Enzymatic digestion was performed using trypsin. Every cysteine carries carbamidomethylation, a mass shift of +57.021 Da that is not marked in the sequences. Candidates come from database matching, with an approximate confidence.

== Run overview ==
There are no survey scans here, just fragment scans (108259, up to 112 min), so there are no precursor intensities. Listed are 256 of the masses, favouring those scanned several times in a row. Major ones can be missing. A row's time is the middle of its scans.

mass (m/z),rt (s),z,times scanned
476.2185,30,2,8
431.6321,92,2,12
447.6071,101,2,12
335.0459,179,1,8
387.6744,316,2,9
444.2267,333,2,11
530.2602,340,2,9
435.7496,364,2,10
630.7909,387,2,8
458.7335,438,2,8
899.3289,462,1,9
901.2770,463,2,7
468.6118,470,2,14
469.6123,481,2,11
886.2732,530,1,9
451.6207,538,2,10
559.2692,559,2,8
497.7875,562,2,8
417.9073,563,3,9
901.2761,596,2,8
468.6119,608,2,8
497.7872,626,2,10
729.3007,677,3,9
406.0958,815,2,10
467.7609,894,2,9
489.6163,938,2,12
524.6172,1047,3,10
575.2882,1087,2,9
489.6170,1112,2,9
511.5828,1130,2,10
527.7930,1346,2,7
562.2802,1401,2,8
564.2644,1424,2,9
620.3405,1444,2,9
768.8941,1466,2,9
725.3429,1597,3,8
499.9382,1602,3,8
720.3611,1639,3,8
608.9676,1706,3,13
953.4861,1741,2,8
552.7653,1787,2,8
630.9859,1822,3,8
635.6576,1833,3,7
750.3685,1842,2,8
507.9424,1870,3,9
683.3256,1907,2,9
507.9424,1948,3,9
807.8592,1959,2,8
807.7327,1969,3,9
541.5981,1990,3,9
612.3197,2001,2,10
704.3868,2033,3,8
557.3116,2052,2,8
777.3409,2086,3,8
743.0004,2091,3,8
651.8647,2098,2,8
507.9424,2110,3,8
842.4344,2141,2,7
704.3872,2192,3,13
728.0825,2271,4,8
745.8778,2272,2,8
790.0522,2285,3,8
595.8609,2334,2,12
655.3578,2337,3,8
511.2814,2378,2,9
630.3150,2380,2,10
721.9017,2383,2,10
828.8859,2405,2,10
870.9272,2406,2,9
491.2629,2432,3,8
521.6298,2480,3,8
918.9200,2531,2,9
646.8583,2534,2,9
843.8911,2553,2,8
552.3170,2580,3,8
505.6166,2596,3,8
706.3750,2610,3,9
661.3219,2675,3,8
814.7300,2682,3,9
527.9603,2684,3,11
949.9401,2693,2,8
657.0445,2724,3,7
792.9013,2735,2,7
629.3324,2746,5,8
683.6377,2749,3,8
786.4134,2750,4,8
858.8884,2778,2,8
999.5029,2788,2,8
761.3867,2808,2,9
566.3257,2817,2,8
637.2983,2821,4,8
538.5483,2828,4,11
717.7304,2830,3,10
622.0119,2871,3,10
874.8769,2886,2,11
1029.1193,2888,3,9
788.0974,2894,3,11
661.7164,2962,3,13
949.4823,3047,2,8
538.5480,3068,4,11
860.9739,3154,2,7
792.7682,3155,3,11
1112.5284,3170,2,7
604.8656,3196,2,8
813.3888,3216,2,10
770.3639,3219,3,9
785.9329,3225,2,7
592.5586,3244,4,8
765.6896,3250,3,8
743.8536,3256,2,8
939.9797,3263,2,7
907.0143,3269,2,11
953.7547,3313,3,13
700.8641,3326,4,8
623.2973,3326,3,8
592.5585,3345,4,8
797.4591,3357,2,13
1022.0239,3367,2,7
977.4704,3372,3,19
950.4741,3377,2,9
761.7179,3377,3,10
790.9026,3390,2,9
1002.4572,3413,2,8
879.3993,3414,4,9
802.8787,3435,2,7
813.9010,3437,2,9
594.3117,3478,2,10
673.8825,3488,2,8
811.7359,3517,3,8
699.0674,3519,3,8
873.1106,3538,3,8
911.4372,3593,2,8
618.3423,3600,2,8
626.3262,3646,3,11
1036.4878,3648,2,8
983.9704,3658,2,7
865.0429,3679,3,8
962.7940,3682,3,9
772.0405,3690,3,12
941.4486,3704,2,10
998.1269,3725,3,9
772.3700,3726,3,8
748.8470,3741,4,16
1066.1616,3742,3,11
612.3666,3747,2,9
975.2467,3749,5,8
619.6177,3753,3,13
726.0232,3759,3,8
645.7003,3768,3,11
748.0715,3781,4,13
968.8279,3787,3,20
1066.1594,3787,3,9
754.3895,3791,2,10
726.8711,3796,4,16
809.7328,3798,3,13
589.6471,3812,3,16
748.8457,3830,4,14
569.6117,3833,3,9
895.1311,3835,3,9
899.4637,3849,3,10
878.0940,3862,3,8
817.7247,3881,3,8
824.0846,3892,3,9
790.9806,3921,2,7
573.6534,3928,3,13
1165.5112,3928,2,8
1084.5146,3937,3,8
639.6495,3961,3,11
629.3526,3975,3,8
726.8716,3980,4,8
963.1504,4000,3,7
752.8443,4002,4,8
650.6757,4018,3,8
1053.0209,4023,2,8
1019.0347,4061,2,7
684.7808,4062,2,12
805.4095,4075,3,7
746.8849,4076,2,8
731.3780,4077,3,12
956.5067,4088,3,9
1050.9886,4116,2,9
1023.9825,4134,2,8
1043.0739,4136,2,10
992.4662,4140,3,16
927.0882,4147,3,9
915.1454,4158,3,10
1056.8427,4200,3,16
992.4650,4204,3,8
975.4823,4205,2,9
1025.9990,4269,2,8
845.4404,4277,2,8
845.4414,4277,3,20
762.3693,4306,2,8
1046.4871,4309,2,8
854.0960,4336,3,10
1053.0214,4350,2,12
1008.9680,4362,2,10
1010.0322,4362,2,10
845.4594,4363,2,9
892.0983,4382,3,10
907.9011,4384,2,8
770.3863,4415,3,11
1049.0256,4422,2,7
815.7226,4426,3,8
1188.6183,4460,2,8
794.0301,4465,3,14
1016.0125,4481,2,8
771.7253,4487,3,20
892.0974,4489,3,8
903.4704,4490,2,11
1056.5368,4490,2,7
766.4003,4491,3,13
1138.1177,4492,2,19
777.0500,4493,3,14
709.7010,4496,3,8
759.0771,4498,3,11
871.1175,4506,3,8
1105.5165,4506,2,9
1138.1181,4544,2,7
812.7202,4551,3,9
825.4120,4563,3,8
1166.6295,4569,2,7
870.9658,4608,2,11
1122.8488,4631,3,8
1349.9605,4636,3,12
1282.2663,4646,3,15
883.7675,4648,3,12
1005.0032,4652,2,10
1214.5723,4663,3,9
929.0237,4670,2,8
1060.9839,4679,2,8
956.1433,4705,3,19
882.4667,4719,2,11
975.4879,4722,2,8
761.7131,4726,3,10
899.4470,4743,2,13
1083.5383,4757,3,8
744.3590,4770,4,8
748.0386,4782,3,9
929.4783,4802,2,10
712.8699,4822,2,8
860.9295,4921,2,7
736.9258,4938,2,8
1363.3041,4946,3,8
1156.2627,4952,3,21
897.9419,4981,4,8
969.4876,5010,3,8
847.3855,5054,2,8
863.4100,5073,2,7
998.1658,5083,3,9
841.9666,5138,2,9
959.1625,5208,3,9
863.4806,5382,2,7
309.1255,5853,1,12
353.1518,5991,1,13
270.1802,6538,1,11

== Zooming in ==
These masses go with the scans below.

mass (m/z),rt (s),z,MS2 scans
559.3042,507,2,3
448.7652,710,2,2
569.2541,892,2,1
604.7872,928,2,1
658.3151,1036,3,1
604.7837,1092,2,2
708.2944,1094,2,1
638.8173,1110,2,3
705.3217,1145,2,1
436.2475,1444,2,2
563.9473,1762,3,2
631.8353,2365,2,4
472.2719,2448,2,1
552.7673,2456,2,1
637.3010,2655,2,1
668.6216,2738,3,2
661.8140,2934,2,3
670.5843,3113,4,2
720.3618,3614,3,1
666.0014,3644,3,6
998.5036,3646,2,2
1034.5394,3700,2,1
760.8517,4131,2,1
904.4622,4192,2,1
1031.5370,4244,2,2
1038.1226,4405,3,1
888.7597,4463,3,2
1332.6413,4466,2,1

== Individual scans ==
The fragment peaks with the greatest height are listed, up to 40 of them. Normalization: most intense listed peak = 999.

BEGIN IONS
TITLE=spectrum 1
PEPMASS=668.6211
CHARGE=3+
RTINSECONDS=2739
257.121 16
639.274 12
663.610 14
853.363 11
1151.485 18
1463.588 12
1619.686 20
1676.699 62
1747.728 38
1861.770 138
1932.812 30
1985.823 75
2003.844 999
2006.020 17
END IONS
Peptide: AAVTNMDEAESTDYSSQGK, low
Peak assignments:
precursor: 2003.844
y17: 1861.770
y18: 1932.812

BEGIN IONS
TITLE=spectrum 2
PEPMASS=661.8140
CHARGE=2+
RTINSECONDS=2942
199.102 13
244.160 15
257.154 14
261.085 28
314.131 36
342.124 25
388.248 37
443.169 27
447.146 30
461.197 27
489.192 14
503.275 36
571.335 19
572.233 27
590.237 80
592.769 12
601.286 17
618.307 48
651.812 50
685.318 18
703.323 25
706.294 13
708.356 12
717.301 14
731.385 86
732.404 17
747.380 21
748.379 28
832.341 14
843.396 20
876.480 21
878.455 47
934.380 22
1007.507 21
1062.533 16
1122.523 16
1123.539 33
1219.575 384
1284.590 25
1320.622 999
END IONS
Peptide: MEADGTFDVLPK, low
Peak assignments:
b4: 447.146
b2: 261.085
y8: 876.480
y5: 571.335
y10: 1062.533
y2: 244.160

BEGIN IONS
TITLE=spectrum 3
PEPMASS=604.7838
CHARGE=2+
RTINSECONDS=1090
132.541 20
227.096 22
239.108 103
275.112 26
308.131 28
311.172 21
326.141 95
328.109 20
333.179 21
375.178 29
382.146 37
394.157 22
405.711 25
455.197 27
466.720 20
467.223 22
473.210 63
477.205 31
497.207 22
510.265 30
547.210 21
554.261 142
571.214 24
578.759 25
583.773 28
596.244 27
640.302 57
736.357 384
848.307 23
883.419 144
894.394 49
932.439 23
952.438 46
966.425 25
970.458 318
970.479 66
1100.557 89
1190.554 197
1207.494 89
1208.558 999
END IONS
Peptide: THSFPEFTSR, very high
Peak assignments:
precursor: 1208.558
y6: 736.357
y8: 970.458
y7: 883.419
y9^2: 554.261
b2: 239.108
b3: 326.141
b4: 473.210
y8-18: 952.438
y4: 510.265
b3-18: 308.131
b4-18: 455.197

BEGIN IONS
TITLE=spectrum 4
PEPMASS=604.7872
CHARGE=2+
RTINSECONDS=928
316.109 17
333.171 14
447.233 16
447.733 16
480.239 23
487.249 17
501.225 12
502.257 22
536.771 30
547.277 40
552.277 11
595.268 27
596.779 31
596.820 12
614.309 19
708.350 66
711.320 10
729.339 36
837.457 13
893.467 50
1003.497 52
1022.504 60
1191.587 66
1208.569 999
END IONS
Peptide: DAEGKIDFADK, very high
Peak assignments:
precursor: 1208.569
y6: 708.350
y9: 1022.504
y8: 893.467
y10^2: 547.277
b7: 729.339
y5: 595.268
y4: 480.239
b6: 614.309
b3: 316.109
y8^2 M+1: 447.733
y8^2: 447.233
y3: 333.171
b5: 501.225
b7-18: 711.320

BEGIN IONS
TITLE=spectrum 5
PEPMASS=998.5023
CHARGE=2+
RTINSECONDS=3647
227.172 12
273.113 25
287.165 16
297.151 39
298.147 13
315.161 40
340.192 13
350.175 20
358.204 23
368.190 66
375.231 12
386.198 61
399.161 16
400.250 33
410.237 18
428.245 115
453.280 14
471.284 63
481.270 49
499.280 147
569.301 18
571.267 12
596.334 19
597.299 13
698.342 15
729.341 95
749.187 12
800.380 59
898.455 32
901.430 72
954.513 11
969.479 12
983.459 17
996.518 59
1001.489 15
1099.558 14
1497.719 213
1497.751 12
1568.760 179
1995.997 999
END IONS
Peptide: GGSLIAPDWVVTAGHCISR, very high
Peak assignments:
precursor: 1995.997
y13: 1497.719
y14: 1568.760
b6: 499.280
b5: 428.245
y6: 729.341
y8: 901.430
y7: 800.380
b10: 996.518
b6-18: 481.270
b4: 315.161
b4-18: 297.151
a5: 400.250
y3-17: 358.204
b7: 596.334
b5-18: 410.237
y9-17: 983.459
int(PDW): 399.161
int(PDWVVT): 698.342
y10: 1099.558
int(PDWVV): 597.299
int(LI): 227.172
y3: 375.231

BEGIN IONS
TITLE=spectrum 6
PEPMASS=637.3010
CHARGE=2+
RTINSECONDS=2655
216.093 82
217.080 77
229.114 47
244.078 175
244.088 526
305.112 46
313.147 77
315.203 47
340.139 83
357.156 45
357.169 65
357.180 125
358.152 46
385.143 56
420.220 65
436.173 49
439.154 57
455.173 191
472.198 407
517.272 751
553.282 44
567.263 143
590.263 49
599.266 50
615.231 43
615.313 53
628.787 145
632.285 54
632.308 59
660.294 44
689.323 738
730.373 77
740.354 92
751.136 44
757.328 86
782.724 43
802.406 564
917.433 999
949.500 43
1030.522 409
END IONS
Peptide: NELDLGDPSWK, very high
Peak assignments:
y8: 917.433
y4: 517.272
y6: 689.323
y7: 802.406
b2: 244.088
y9: 1030.522
b4: 472.198
b4-17: 455.173
precursor-17^2: 628.787
b3: 357.180
b7: 757.328
y3: 420.220
y5: 632.308

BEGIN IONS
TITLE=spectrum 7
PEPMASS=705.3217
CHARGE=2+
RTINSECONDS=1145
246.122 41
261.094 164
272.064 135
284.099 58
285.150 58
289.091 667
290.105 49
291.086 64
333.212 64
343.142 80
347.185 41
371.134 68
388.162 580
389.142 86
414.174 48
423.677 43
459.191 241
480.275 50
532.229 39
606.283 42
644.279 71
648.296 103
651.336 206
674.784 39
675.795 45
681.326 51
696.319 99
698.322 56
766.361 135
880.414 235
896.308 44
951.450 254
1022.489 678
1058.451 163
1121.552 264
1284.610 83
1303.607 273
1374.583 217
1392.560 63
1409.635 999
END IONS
Peptide: (+43.01)-NMVAANDGNFSVK, moderate
Peak assignments:
precursor: 1409.635
y10: 1022.489
b2: 289.091
b3: 388.162
y11: 1121.552
y9: 951.450
y8: 880.414
y6: 651.336
y7: 766.361
b2-17: 272.064
precursor-18^2: 696.319
b6: 644.279
b3-17: 371.134
y3: 333.212
y4: 480.275

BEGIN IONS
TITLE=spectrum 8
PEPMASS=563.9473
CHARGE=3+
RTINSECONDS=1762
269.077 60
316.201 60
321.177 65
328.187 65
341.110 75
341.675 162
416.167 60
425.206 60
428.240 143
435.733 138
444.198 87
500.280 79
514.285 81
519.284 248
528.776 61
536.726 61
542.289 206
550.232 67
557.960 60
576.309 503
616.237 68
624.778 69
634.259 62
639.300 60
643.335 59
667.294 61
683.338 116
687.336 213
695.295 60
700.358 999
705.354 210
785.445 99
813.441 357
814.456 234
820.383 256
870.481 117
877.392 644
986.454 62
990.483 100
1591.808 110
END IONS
Peptide: KEGLNTGLGDEGGFAPK, very high
Peak assignments:
b7: 700.358
y9: 877.392
y6: 576.309
b8: 813.441
y8: 820.383
y5: 519.284
y7-18: 687.336
y7: 705.354
b5: 542.289
b7-18^2: 341.675
b4: 428.240
b9^2: 435.733
b7-17: 683.338
y10: 990.483
a8: 785.445
b6: 643.335

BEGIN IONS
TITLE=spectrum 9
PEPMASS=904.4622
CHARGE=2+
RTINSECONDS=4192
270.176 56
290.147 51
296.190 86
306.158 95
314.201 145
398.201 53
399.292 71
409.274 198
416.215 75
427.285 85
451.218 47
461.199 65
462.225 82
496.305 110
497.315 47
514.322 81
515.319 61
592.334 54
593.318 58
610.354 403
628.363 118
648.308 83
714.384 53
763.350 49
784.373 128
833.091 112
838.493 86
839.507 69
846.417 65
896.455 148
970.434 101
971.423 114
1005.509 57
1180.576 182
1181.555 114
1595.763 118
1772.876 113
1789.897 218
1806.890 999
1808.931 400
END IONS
Peptide: VITISNPLGEDYSIMR, very high
Peak assignments:
b6-18: 610.354
b4-18: 409.274
y10: 1180.576
b3: 314.201
y6: 784.373
y14: 1595.763
b6: 628.363
b5-18: 496.305
y8: 970.434
y2: 306.158
b8: 838.493
b4: 427.285
b5: 514.322
int(TISN): 416.215
a4: 399.292
y15-17^2: 846.417

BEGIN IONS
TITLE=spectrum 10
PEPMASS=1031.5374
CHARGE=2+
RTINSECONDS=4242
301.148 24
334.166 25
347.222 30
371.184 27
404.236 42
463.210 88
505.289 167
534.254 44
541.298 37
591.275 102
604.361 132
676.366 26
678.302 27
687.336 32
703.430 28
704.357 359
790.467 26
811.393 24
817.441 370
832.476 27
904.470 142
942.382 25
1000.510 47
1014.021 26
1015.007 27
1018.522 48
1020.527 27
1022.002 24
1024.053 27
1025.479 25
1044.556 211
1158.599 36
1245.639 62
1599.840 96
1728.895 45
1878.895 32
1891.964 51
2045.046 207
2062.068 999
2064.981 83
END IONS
Peptide: GIYEQLLSNPDEVVTGTVK, very high
Peak assignments:
precursor: 2062.068
b7: 817.441
b6: 704.357
y10: 1044.556
y5: 505.289
b8: 904.470
y6: 604.361
b5: 591.275
y15: 1599.840
b4: 463.210
y12: 1245.639
y17: 1891.964
b9: 1018.522
b9-18: 1000.510
y16: 1728.895
int(IYEQ): 534.254
y11: 1158.599
b6-17: 687.336
y7: 703.430
y8: 832.476
a6: 676.366

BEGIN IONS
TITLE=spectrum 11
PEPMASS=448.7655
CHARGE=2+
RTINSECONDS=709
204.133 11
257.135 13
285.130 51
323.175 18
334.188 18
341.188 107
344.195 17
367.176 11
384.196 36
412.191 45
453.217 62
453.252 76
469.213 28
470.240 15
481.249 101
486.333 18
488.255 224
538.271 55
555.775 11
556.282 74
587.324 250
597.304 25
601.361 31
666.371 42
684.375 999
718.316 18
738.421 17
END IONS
Peptide: IVPVFHGK, very high
Peak assignments:
y6: 684.375
y5: 587.324
y4: 488.255
y3: 341.188
int(PVFH): 481.249
int(PVFHG): 538.271
int(FH): 285.130
int(VFH): 384.196
int(PVF): 344.195
int(FH-28): 257.135
y2: 204.133

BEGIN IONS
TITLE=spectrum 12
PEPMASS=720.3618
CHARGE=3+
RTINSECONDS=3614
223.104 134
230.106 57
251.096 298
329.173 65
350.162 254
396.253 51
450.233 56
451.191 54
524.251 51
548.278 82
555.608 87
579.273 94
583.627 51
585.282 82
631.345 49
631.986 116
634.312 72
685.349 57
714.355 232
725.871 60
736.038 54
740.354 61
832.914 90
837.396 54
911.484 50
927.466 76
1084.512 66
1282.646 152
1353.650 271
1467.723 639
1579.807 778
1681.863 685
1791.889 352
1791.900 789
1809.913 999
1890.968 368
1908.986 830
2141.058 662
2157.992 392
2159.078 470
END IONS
Peptide: SYVQTINALNQHIEEFPR, very high
Peak assignments:
y15: 1809.913
y16: 1908.986
y15-18: 1791.900
y14: 1681.863
y12: 1467.723
precursor: 2159.078
y16-18: 1890.968
precursor-18^3: 714.355
y10: 1282.646
a2: 223.104
b5: 579.273
y14-17^2: 832.914
y4: 548.278
y9^2: 585.282
y7: 927.466
b12^2: 685.349

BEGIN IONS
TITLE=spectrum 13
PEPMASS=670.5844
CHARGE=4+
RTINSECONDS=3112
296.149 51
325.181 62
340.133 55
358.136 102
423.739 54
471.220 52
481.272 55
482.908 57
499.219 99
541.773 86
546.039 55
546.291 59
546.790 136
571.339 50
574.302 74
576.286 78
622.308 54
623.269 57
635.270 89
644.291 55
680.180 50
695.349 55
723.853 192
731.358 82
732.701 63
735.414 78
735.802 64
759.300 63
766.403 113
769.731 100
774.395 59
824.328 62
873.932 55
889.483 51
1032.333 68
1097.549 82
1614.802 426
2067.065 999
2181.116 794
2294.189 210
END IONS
Peptide: no confident match

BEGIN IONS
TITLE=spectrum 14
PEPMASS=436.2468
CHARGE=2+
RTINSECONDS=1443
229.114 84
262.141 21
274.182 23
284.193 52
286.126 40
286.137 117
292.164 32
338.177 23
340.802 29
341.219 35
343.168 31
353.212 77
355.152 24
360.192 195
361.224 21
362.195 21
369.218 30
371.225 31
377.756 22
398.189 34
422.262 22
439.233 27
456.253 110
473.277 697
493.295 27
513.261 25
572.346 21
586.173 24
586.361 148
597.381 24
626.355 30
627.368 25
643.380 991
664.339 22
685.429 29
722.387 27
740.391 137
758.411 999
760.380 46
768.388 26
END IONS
Peptide: LDGLLNAR, very high
Peak assignments:
y7: 758.411
y6: 643.380
y4: 473.277
y3: 360.192
y5: 586.361
y7-18: 740.391
b3: 286.137
y4-17: 456.253
b2: 229.114
int(GLL): 284.193
y3-17: 343.168
b6: 626.355

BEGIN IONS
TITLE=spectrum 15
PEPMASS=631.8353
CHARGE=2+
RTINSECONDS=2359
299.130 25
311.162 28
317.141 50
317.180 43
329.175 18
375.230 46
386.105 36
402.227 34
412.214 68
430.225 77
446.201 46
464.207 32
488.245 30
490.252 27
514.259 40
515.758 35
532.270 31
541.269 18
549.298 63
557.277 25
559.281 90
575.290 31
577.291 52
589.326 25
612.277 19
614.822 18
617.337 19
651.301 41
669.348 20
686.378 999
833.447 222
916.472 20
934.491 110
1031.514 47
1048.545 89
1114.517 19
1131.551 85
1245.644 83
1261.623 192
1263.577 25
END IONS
Peptide: ITNTFPVDVTR, very high
Peak assignments:
y6: 686.378
y7: 833.447
y8: 934.491
b5-18: 559.281
y9: 1048.545
y10-18: 1131.551
b4: 430.225
b4-18: 412.214
a5: 549.298
b5: 577.291
int(TNT): 317.141
y9-17: 1031.514
y3: 375.230
y9-18^2: 515.758
int(TNTF): 464.207
y10^2: 575.290
y4: 490.252
int(TNT-18): 299.130
y5: 589.326
y6-17: 669.348
y8-18: 916.472
b3: 329.175

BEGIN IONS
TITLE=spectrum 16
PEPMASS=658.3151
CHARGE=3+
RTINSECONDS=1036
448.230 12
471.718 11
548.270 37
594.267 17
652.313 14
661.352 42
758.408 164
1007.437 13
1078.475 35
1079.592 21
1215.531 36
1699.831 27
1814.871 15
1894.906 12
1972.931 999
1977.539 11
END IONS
Peptide: ASDGEYRDIAHPINSATR, high
Peak assignments:
precursor: 1972.931
y7: 758.408
y6: 661.352
y5: 548.270
b11: 1215.531
b10: 1078.475
y15: 1699.831
y10: 1079.592
y16: 1814.871
precursor-18^3: 652.313
b9: 1007.437
y8^2: 448.230

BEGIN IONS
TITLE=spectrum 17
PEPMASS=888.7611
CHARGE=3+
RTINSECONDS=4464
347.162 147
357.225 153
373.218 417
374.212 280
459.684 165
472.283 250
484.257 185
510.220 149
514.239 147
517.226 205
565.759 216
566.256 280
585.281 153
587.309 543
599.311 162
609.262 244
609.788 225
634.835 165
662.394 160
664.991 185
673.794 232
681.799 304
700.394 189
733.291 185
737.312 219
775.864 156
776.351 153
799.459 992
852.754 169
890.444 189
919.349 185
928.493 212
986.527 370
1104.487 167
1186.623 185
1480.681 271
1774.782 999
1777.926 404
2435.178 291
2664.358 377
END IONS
Peptide: LQCNSEGELVSYVAEGEVLDVPTR, high
Peak assignments:
y7: 799.459
y5: 587.309
y3: 373.218
y4: 472.283
y8: 928.493
y6: 700.394
y9-18^2: 484.257

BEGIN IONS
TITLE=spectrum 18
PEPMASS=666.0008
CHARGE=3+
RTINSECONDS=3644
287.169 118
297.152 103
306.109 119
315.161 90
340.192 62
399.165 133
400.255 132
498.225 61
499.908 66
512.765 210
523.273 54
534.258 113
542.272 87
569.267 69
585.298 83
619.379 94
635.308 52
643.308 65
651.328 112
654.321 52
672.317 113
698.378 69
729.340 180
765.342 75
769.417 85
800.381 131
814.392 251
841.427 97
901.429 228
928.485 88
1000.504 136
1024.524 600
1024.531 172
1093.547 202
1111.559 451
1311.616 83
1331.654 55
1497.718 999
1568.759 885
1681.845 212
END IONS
Same neutral mass as scan 5, in a different charge state and at about the same time. Recurring here: that scan's b4, y6, y7, y8, y13 and y14.
Peptide: GGSLIAPDWVVTAGHCISR, high
Peak assignments:
y13: 1497.718
y14: 1568.759
y8: 901.429
y15: 1681.845
y6: 729.340
y9: 1000.504
int(PDW): 399.165
y7: 800.381
a4: 287.169
y5: 672.317
b4-18: 297.152
y15^2: 841.427
b4: 315.161
y5-18: 654.321

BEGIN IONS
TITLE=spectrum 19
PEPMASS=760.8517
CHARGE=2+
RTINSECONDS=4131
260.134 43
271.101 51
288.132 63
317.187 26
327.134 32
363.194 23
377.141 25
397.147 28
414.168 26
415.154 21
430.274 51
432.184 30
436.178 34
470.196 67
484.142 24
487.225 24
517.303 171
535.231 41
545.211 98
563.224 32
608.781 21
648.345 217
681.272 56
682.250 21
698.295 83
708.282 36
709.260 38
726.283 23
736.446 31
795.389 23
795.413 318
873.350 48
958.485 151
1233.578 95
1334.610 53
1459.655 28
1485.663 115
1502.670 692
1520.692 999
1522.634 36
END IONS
Peptide: WTGSMYFMSLAAR, very high
Peak assignments:
precursor: 1520.692
y7: 795.413
y6: 648.345
y5: 517.303
y8: 958.485
b5-18: 545.211
y11: 1233.578
a6: 698.295
b2: 288.132
y12: 1334.610
y4: 430.274
b7: 873.350
a2: 260.134
a5: 535.231
b6-18: 708.282
b5: 563.224
b4: 432.184
y3: 317.187
b4-18: 414.168
b6: 726.283
y11-17^2: 608.781

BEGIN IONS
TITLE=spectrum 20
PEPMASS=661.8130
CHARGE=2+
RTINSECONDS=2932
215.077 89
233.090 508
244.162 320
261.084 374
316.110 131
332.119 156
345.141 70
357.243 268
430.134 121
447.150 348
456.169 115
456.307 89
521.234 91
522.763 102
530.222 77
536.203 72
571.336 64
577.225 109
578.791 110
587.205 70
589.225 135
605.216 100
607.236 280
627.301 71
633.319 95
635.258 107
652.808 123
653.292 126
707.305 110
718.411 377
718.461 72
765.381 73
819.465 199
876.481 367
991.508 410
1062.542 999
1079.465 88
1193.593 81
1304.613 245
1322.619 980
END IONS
Peptide: MEADGTFDVLPK, very high
Peak assignments:
y10: 1062.542
precursor: 1322.619
a2: 233.090
y9: 991.508
y6: 718.411
b2: 261.084
y8: 876.481
b4: 447.150
y2: 244.162
y3: 357.243
y7: 819.465
b3: 332.119
int(EAD): 316.110
precursor-17^2: 653.292
precursor-18^2: 652.808
a6: 577.225
y10-18^2: 522.763
b6: 605.216
y4: 456.307
b10: 1079.465
int(ADGT): 345.141
b6-18: 587.205
y5: 571.336

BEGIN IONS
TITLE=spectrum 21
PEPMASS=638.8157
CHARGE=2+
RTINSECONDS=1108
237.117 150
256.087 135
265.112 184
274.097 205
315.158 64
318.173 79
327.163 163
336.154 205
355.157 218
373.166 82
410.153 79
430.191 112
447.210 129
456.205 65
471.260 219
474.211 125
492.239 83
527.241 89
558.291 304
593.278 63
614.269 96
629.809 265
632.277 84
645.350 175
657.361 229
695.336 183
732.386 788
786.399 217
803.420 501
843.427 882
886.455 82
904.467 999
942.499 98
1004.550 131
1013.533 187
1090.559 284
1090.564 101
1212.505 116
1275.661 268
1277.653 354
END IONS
Peptide: DASVTASVVENGK, very high
Peak assignments:
y9: 904.467
y7: 732.386
y8: 803.420
precursor-18^2: 629.809
b4-18: 355.157
y8-17: 786.399
b3: 274.097
y6: 645.350
b3-18: 256.087
y4: 447.210
b5: 474.211
y4-17: 430.191
y11: 1090.564
b7-18: 614.269
b6-18: 527.241
b7: 632.277
b4: 373.166
y9-18: 886.455
y3: 318.173
b5-18: 456.205
Likely co-fragmented peptide: TYAVGEVSPQAR [z=2] - b3 336.154, y4 471.260, b5 492.239, y5 558.291, y6 657.361, y8 843.427, y10 1013.533

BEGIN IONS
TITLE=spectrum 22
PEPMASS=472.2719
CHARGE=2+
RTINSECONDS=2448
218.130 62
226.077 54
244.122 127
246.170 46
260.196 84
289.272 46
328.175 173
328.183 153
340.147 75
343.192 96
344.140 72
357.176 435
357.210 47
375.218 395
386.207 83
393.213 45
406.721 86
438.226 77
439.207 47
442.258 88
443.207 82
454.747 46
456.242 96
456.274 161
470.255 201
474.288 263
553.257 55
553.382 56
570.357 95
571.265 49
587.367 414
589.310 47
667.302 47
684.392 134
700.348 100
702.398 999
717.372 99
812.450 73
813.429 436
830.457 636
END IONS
Peptide: IQDLVDLK, very high
Peak assignments:
y6: 702.398
y7: 830.457
y7-17: 813.429
b3: 357.176
y5: 587.367
y3: 375.218
y4: 474.288
b4: 470.255
y4-18: 456.274
int(DLV): 328.183
y6-18: 684.392
y6-17^2: 343.192
int(QDLV): 456.242
y5-17: 570.357
y7-18^2: 406.721
y2: 260.196
int(DLVD): 443.207
b3-17: 340.147
y7-18: 812.450
y3-18: 357.210

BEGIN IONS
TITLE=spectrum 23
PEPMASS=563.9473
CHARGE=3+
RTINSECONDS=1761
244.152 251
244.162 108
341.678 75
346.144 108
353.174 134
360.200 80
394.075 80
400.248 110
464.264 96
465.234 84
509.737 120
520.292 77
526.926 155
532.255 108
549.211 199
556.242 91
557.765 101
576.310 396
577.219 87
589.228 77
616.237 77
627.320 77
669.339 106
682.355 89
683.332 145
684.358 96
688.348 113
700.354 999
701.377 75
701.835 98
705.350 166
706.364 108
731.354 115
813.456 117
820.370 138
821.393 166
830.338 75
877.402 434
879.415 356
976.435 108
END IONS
The same precursor as scan 8 and at about the same time. Recurring here: scan 8's b7, b8, y6, y7, y8 and y9.
Peptide: KEGLNTGLGDEGGFAPK, high
Peak assignments:
b7: 700.354
y9: 877.402
y6: 576.310
y7: 705.350
b7-17: 683.332
y8: 820.370
y7^2: 353.174
b8: 813.456
y14^2: 688.348
y2: 244.162
b11^2: 557.765
b7-18: 682.355
b7-18^2: 341.678

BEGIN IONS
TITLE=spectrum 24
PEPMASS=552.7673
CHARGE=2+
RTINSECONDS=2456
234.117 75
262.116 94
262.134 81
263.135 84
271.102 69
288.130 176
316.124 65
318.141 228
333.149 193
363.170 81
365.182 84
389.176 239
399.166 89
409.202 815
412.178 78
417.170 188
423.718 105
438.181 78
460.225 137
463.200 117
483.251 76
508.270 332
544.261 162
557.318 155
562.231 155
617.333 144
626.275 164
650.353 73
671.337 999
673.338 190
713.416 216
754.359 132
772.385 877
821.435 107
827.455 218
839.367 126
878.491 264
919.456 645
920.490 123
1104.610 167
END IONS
Peptide: ANFTYVFDK, very high
Peak assignments:
y5: 671.337
y6: 772.385
y3: 409.202
y7: 919.456
y4: 508.270
b3: 333.149
b4-17: 417.170
precursor-17^2: 544.261
y7^2: 460.225
y6-18: 754.359
int(NF): 262.116
int(YV): 263.135
y2: 262.134
int(FTY): 412.178
b3-17: 316.124

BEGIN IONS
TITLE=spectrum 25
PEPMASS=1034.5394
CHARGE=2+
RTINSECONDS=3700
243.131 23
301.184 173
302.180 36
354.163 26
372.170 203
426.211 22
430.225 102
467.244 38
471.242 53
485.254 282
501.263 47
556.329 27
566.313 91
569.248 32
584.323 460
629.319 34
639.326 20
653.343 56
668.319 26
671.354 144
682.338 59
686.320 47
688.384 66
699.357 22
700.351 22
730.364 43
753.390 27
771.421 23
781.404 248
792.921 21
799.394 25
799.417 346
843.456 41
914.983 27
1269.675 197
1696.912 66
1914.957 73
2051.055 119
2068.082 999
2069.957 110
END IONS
Peptide: ELEIVSQPTIDITQAEPGK, very high
Peak assignments:
b5: 584.323
b7: 799.417
b4: 485.254
b7-18: 781.404
b3: 372.170
y12: 1269.675
y3: 301.184
b6: 671.354
y4: 430.225
b5-18: 566.313
y16: 1696.912
b6-18: 653.343
y5: 501.263
y7: 730.364
y8: 843.456
b4-18: 467.244
y6: 629.319
a5: 556.329
b3-18: 354.163
a7: 771.421
b2: 243.131
y13^2: 699.357

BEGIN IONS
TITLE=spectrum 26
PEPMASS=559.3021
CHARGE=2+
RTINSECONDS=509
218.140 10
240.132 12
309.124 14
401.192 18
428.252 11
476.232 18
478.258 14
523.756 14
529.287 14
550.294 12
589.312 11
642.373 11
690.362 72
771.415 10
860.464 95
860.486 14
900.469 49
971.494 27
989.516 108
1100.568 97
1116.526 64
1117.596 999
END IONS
Peptide: KEGITLEEAK, very high
Peak assignments:
precursor: 1117.596
y9: 989.516
y8: 860.464
y6: 690.362
b8: 900.469
b9: 971.494
y4: 476.232
b5: 529.287
precursor-18^2: 550.294
b2-18: 240.132
y5: 589.312
b4: 428.252
b6: 642.373
b7: 771.415

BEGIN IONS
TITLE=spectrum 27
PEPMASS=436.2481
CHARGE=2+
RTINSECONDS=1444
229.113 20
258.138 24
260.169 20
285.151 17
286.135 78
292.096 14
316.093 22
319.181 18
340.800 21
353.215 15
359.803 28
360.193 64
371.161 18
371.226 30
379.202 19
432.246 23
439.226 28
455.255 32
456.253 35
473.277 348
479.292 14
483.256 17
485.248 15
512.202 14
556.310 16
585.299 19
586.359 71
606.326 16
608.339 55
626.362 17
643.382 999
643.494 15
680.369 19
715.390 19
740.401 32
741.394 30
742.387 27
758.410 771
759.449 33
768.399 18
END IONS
The same precursor as scan 14 and at about the same time. The peaks in common include scan 14's b2, b3, b6, y3, y4, y5, y6 and y7.
Peptide: LDGLLNAR, very high
Peak assignments:
y6: 643.382
y7: 758.410
y4: 473.277
b3: 286.135
y5: 586.359
y3: 360.193
b6-18: 608.339
y4-17: 456.253
y7-18: 740.401
y7-17: 741.394
a3: 258.138
b2: 229.113
b7-17: 680.369
b6: 626.362

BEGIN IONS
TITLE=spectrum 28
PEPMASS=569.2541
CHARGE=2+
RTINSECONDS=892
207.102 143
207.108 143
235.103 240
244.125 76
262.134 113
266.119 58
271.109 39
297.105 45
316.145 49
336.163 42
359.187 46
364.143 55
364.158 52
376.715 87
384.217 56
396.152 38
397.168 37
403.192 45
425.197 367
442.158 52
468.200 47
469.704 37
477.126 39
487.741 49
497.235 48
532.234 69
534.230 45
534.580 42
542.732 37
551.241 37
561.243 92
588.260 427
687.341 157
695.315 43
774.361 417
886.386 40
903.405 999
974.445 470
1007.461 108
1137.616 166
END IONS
Peptide: YAESVYYDK, very high
Peak assignments:
y7: 903.405
y8: 974.445
y4: 588.260
y6: 774.361
y3: 425.197
b2: 235.103
y5: 687.341
a2: 207.108
y2: 262.134
y2-18: 244.125
b5-18: 532.234
b3: 364.143
int(YYD): 442.158
int(ESV): 316.145
b6-18: 695.315
y7-17: 886.386

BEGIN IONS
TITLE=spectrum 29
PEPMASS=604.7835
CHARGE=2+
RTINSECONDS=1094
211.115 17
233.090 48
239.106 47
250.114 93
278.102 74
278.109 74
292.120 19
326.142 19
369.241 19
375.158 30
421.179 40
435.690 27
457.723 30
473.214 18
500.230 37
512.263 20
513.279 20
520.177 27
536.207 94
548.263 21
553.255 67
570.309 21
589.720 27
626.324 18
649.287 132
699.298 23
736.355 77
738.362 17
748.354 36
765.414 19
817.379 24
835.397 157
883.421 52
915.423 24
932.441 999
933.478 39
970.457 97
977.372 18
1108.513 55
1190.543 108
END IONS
The same precursor as scan 3 and at about the same time. The peaks in common include scan 3's b3, b4, y6, y7 and y8.
Peptide: THSFPEFTSR, high
Peak assignments:
y8: 970.457
y6: 736.355
y7: 883.421
b6: 699.298
b3: 326.142
b4: 473.214
a2: 211.115

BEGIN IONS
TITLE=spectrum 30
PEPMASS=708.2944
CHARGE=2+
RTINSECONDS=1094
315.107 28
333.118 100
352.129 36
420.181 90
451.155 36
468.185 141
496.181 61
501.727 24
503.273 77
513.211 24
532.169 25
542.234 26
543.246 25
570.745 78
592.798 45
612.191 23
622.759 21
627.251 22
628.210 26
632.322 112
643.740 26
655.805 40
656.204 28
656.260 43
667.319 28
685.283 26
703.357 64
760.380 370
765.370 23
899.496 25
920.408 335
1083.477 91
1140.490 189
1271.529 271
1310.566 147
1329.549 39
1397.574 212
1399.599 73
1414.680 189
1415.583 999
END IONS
Peptide: SGMGYCGAENIEK, very high
Peak assignments:
precursor: 1415.583
y7: 760.380
y8: 920.408
y11: 1271.529
y10: 1140.490
y12-18: 1310.566
a5: 468.185
y5: 632.322
b4: 333.118
y9: 1083.477
y10^2: 570.745
y4: 503.273
y6: 703.357
b5: 496.181
y12-17^2: 656.260
int(MGY): 352.129
b4-18: 315.107
b6: 656.204
y9^2: 542.234
y11-18^2: 627.251

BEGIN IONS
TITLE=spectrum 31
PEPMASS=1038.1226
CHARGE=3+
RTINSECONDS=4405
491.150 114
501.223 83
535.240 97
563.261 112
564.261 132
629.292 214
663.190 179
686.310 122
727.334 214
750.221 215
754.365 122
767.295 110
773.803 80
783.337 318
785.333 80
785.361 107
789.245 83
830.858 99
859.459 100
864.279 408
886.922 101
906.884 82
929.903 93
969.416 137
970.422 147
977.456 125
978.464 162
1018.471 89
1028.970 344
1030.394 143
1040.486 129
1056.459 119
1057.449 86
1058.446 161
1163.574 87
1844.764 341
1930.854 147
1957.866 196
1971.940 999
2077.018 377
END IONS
Peptide: DSCQGDSGGPVVSNGELQGIVSWGYGCAQK, high
Peak assignments:
b9: 864.279
b19: 1844.764
y7: 783.337
y13^2: 727.334
b20: 1957.866
y8 M+1: 970.422
y8: 969.416
y18^2: 977.456
y9: 1056.459
b4: 491.150
y5: 563.261
y19-17^2: 1018.471
b8-18: 789.245

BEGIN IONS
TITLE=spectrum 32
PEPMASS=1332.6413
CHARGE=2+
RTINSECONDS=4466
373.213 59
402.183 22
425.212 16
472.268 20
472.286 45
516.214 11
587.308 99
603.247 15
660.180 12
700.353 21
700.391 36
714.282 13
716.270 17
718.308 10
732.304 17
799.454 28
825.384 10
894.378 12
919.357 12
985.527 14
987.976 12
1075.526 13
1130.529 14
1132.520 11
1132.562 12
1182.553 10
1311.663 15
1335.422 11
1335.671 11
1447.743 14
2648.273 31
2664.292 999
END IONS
The same neutral mass as scan 17, at another charge and at about the same time. The peaks in common include scan 17's y3, y4, y5, y6 and y7.
Peptide: LQCNSEGELVSYVAEGEVLDVPTR, very high
Peak assignments:
y5: 587.308
y3: 373.213
y4: 472.286
y6: 700.391
y7: 799.454
b3: 402.183
b6: 732.304
b5: 603.247
b10: 1130.529
y13: 1447.743
y9: 985.527
b6-18: 714.282
b4: 516.214

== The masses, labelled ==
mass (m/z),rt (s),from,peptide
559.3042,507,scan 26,KEGITLEEAK
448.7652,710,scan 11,IVPVFHGK
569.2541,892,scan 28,YAESVYYDK
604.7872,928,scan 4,DAEGKIDFADK
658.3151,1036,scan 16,ASDGEYRDIAHPINSATR
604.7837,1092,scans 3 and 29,THSFPEFTSR
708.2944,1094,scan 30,SGMGYCGAENIEK
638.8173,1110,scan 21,DASVTASVVENGK
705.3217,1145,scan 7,(+43.01)-NMVAANDGNFSVK (uncertain)
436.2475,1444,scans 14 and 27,LDGLLNAR
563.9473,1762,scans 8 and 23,KEGLNTGLGDEGGFAPK
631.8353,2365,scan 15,ITNTFPVDVTR
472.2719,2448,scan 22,IQDLVDLK
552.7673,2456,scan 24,ANFTYVFDK
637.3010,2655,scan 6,NELDLGDPSWK
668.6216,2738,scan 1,AAVTNMDEAESTDYSSQGK (only a guess)
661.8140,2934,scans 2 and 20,MEADGTFDVLPK
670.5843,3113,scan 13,no label
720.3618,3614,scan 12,SYVQTINALNQHIEEFPR
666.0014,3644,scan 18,GGSLIAPDWVVTAGHCISR
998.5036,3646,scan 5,GGSLIAPDWVVTAGHCISR
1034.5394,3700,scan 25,ELEIVSQPTIDITQAEPGK
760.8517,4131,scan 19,WTGSMYFMSLAAR
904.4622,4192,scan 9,VITISNPLGEDYSIMR
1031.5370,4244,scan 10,GIYEQLLSNPDEVVTGTVK
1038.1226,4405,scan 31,DSCQGDSGGPVVSNGELQGIVSWGYGCAQK
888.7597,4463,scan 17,LQCNSEGELVSYVAEGEVLDVPTR
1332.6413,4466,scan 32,LQCNSEGELVSYVAEGEVLDVPTR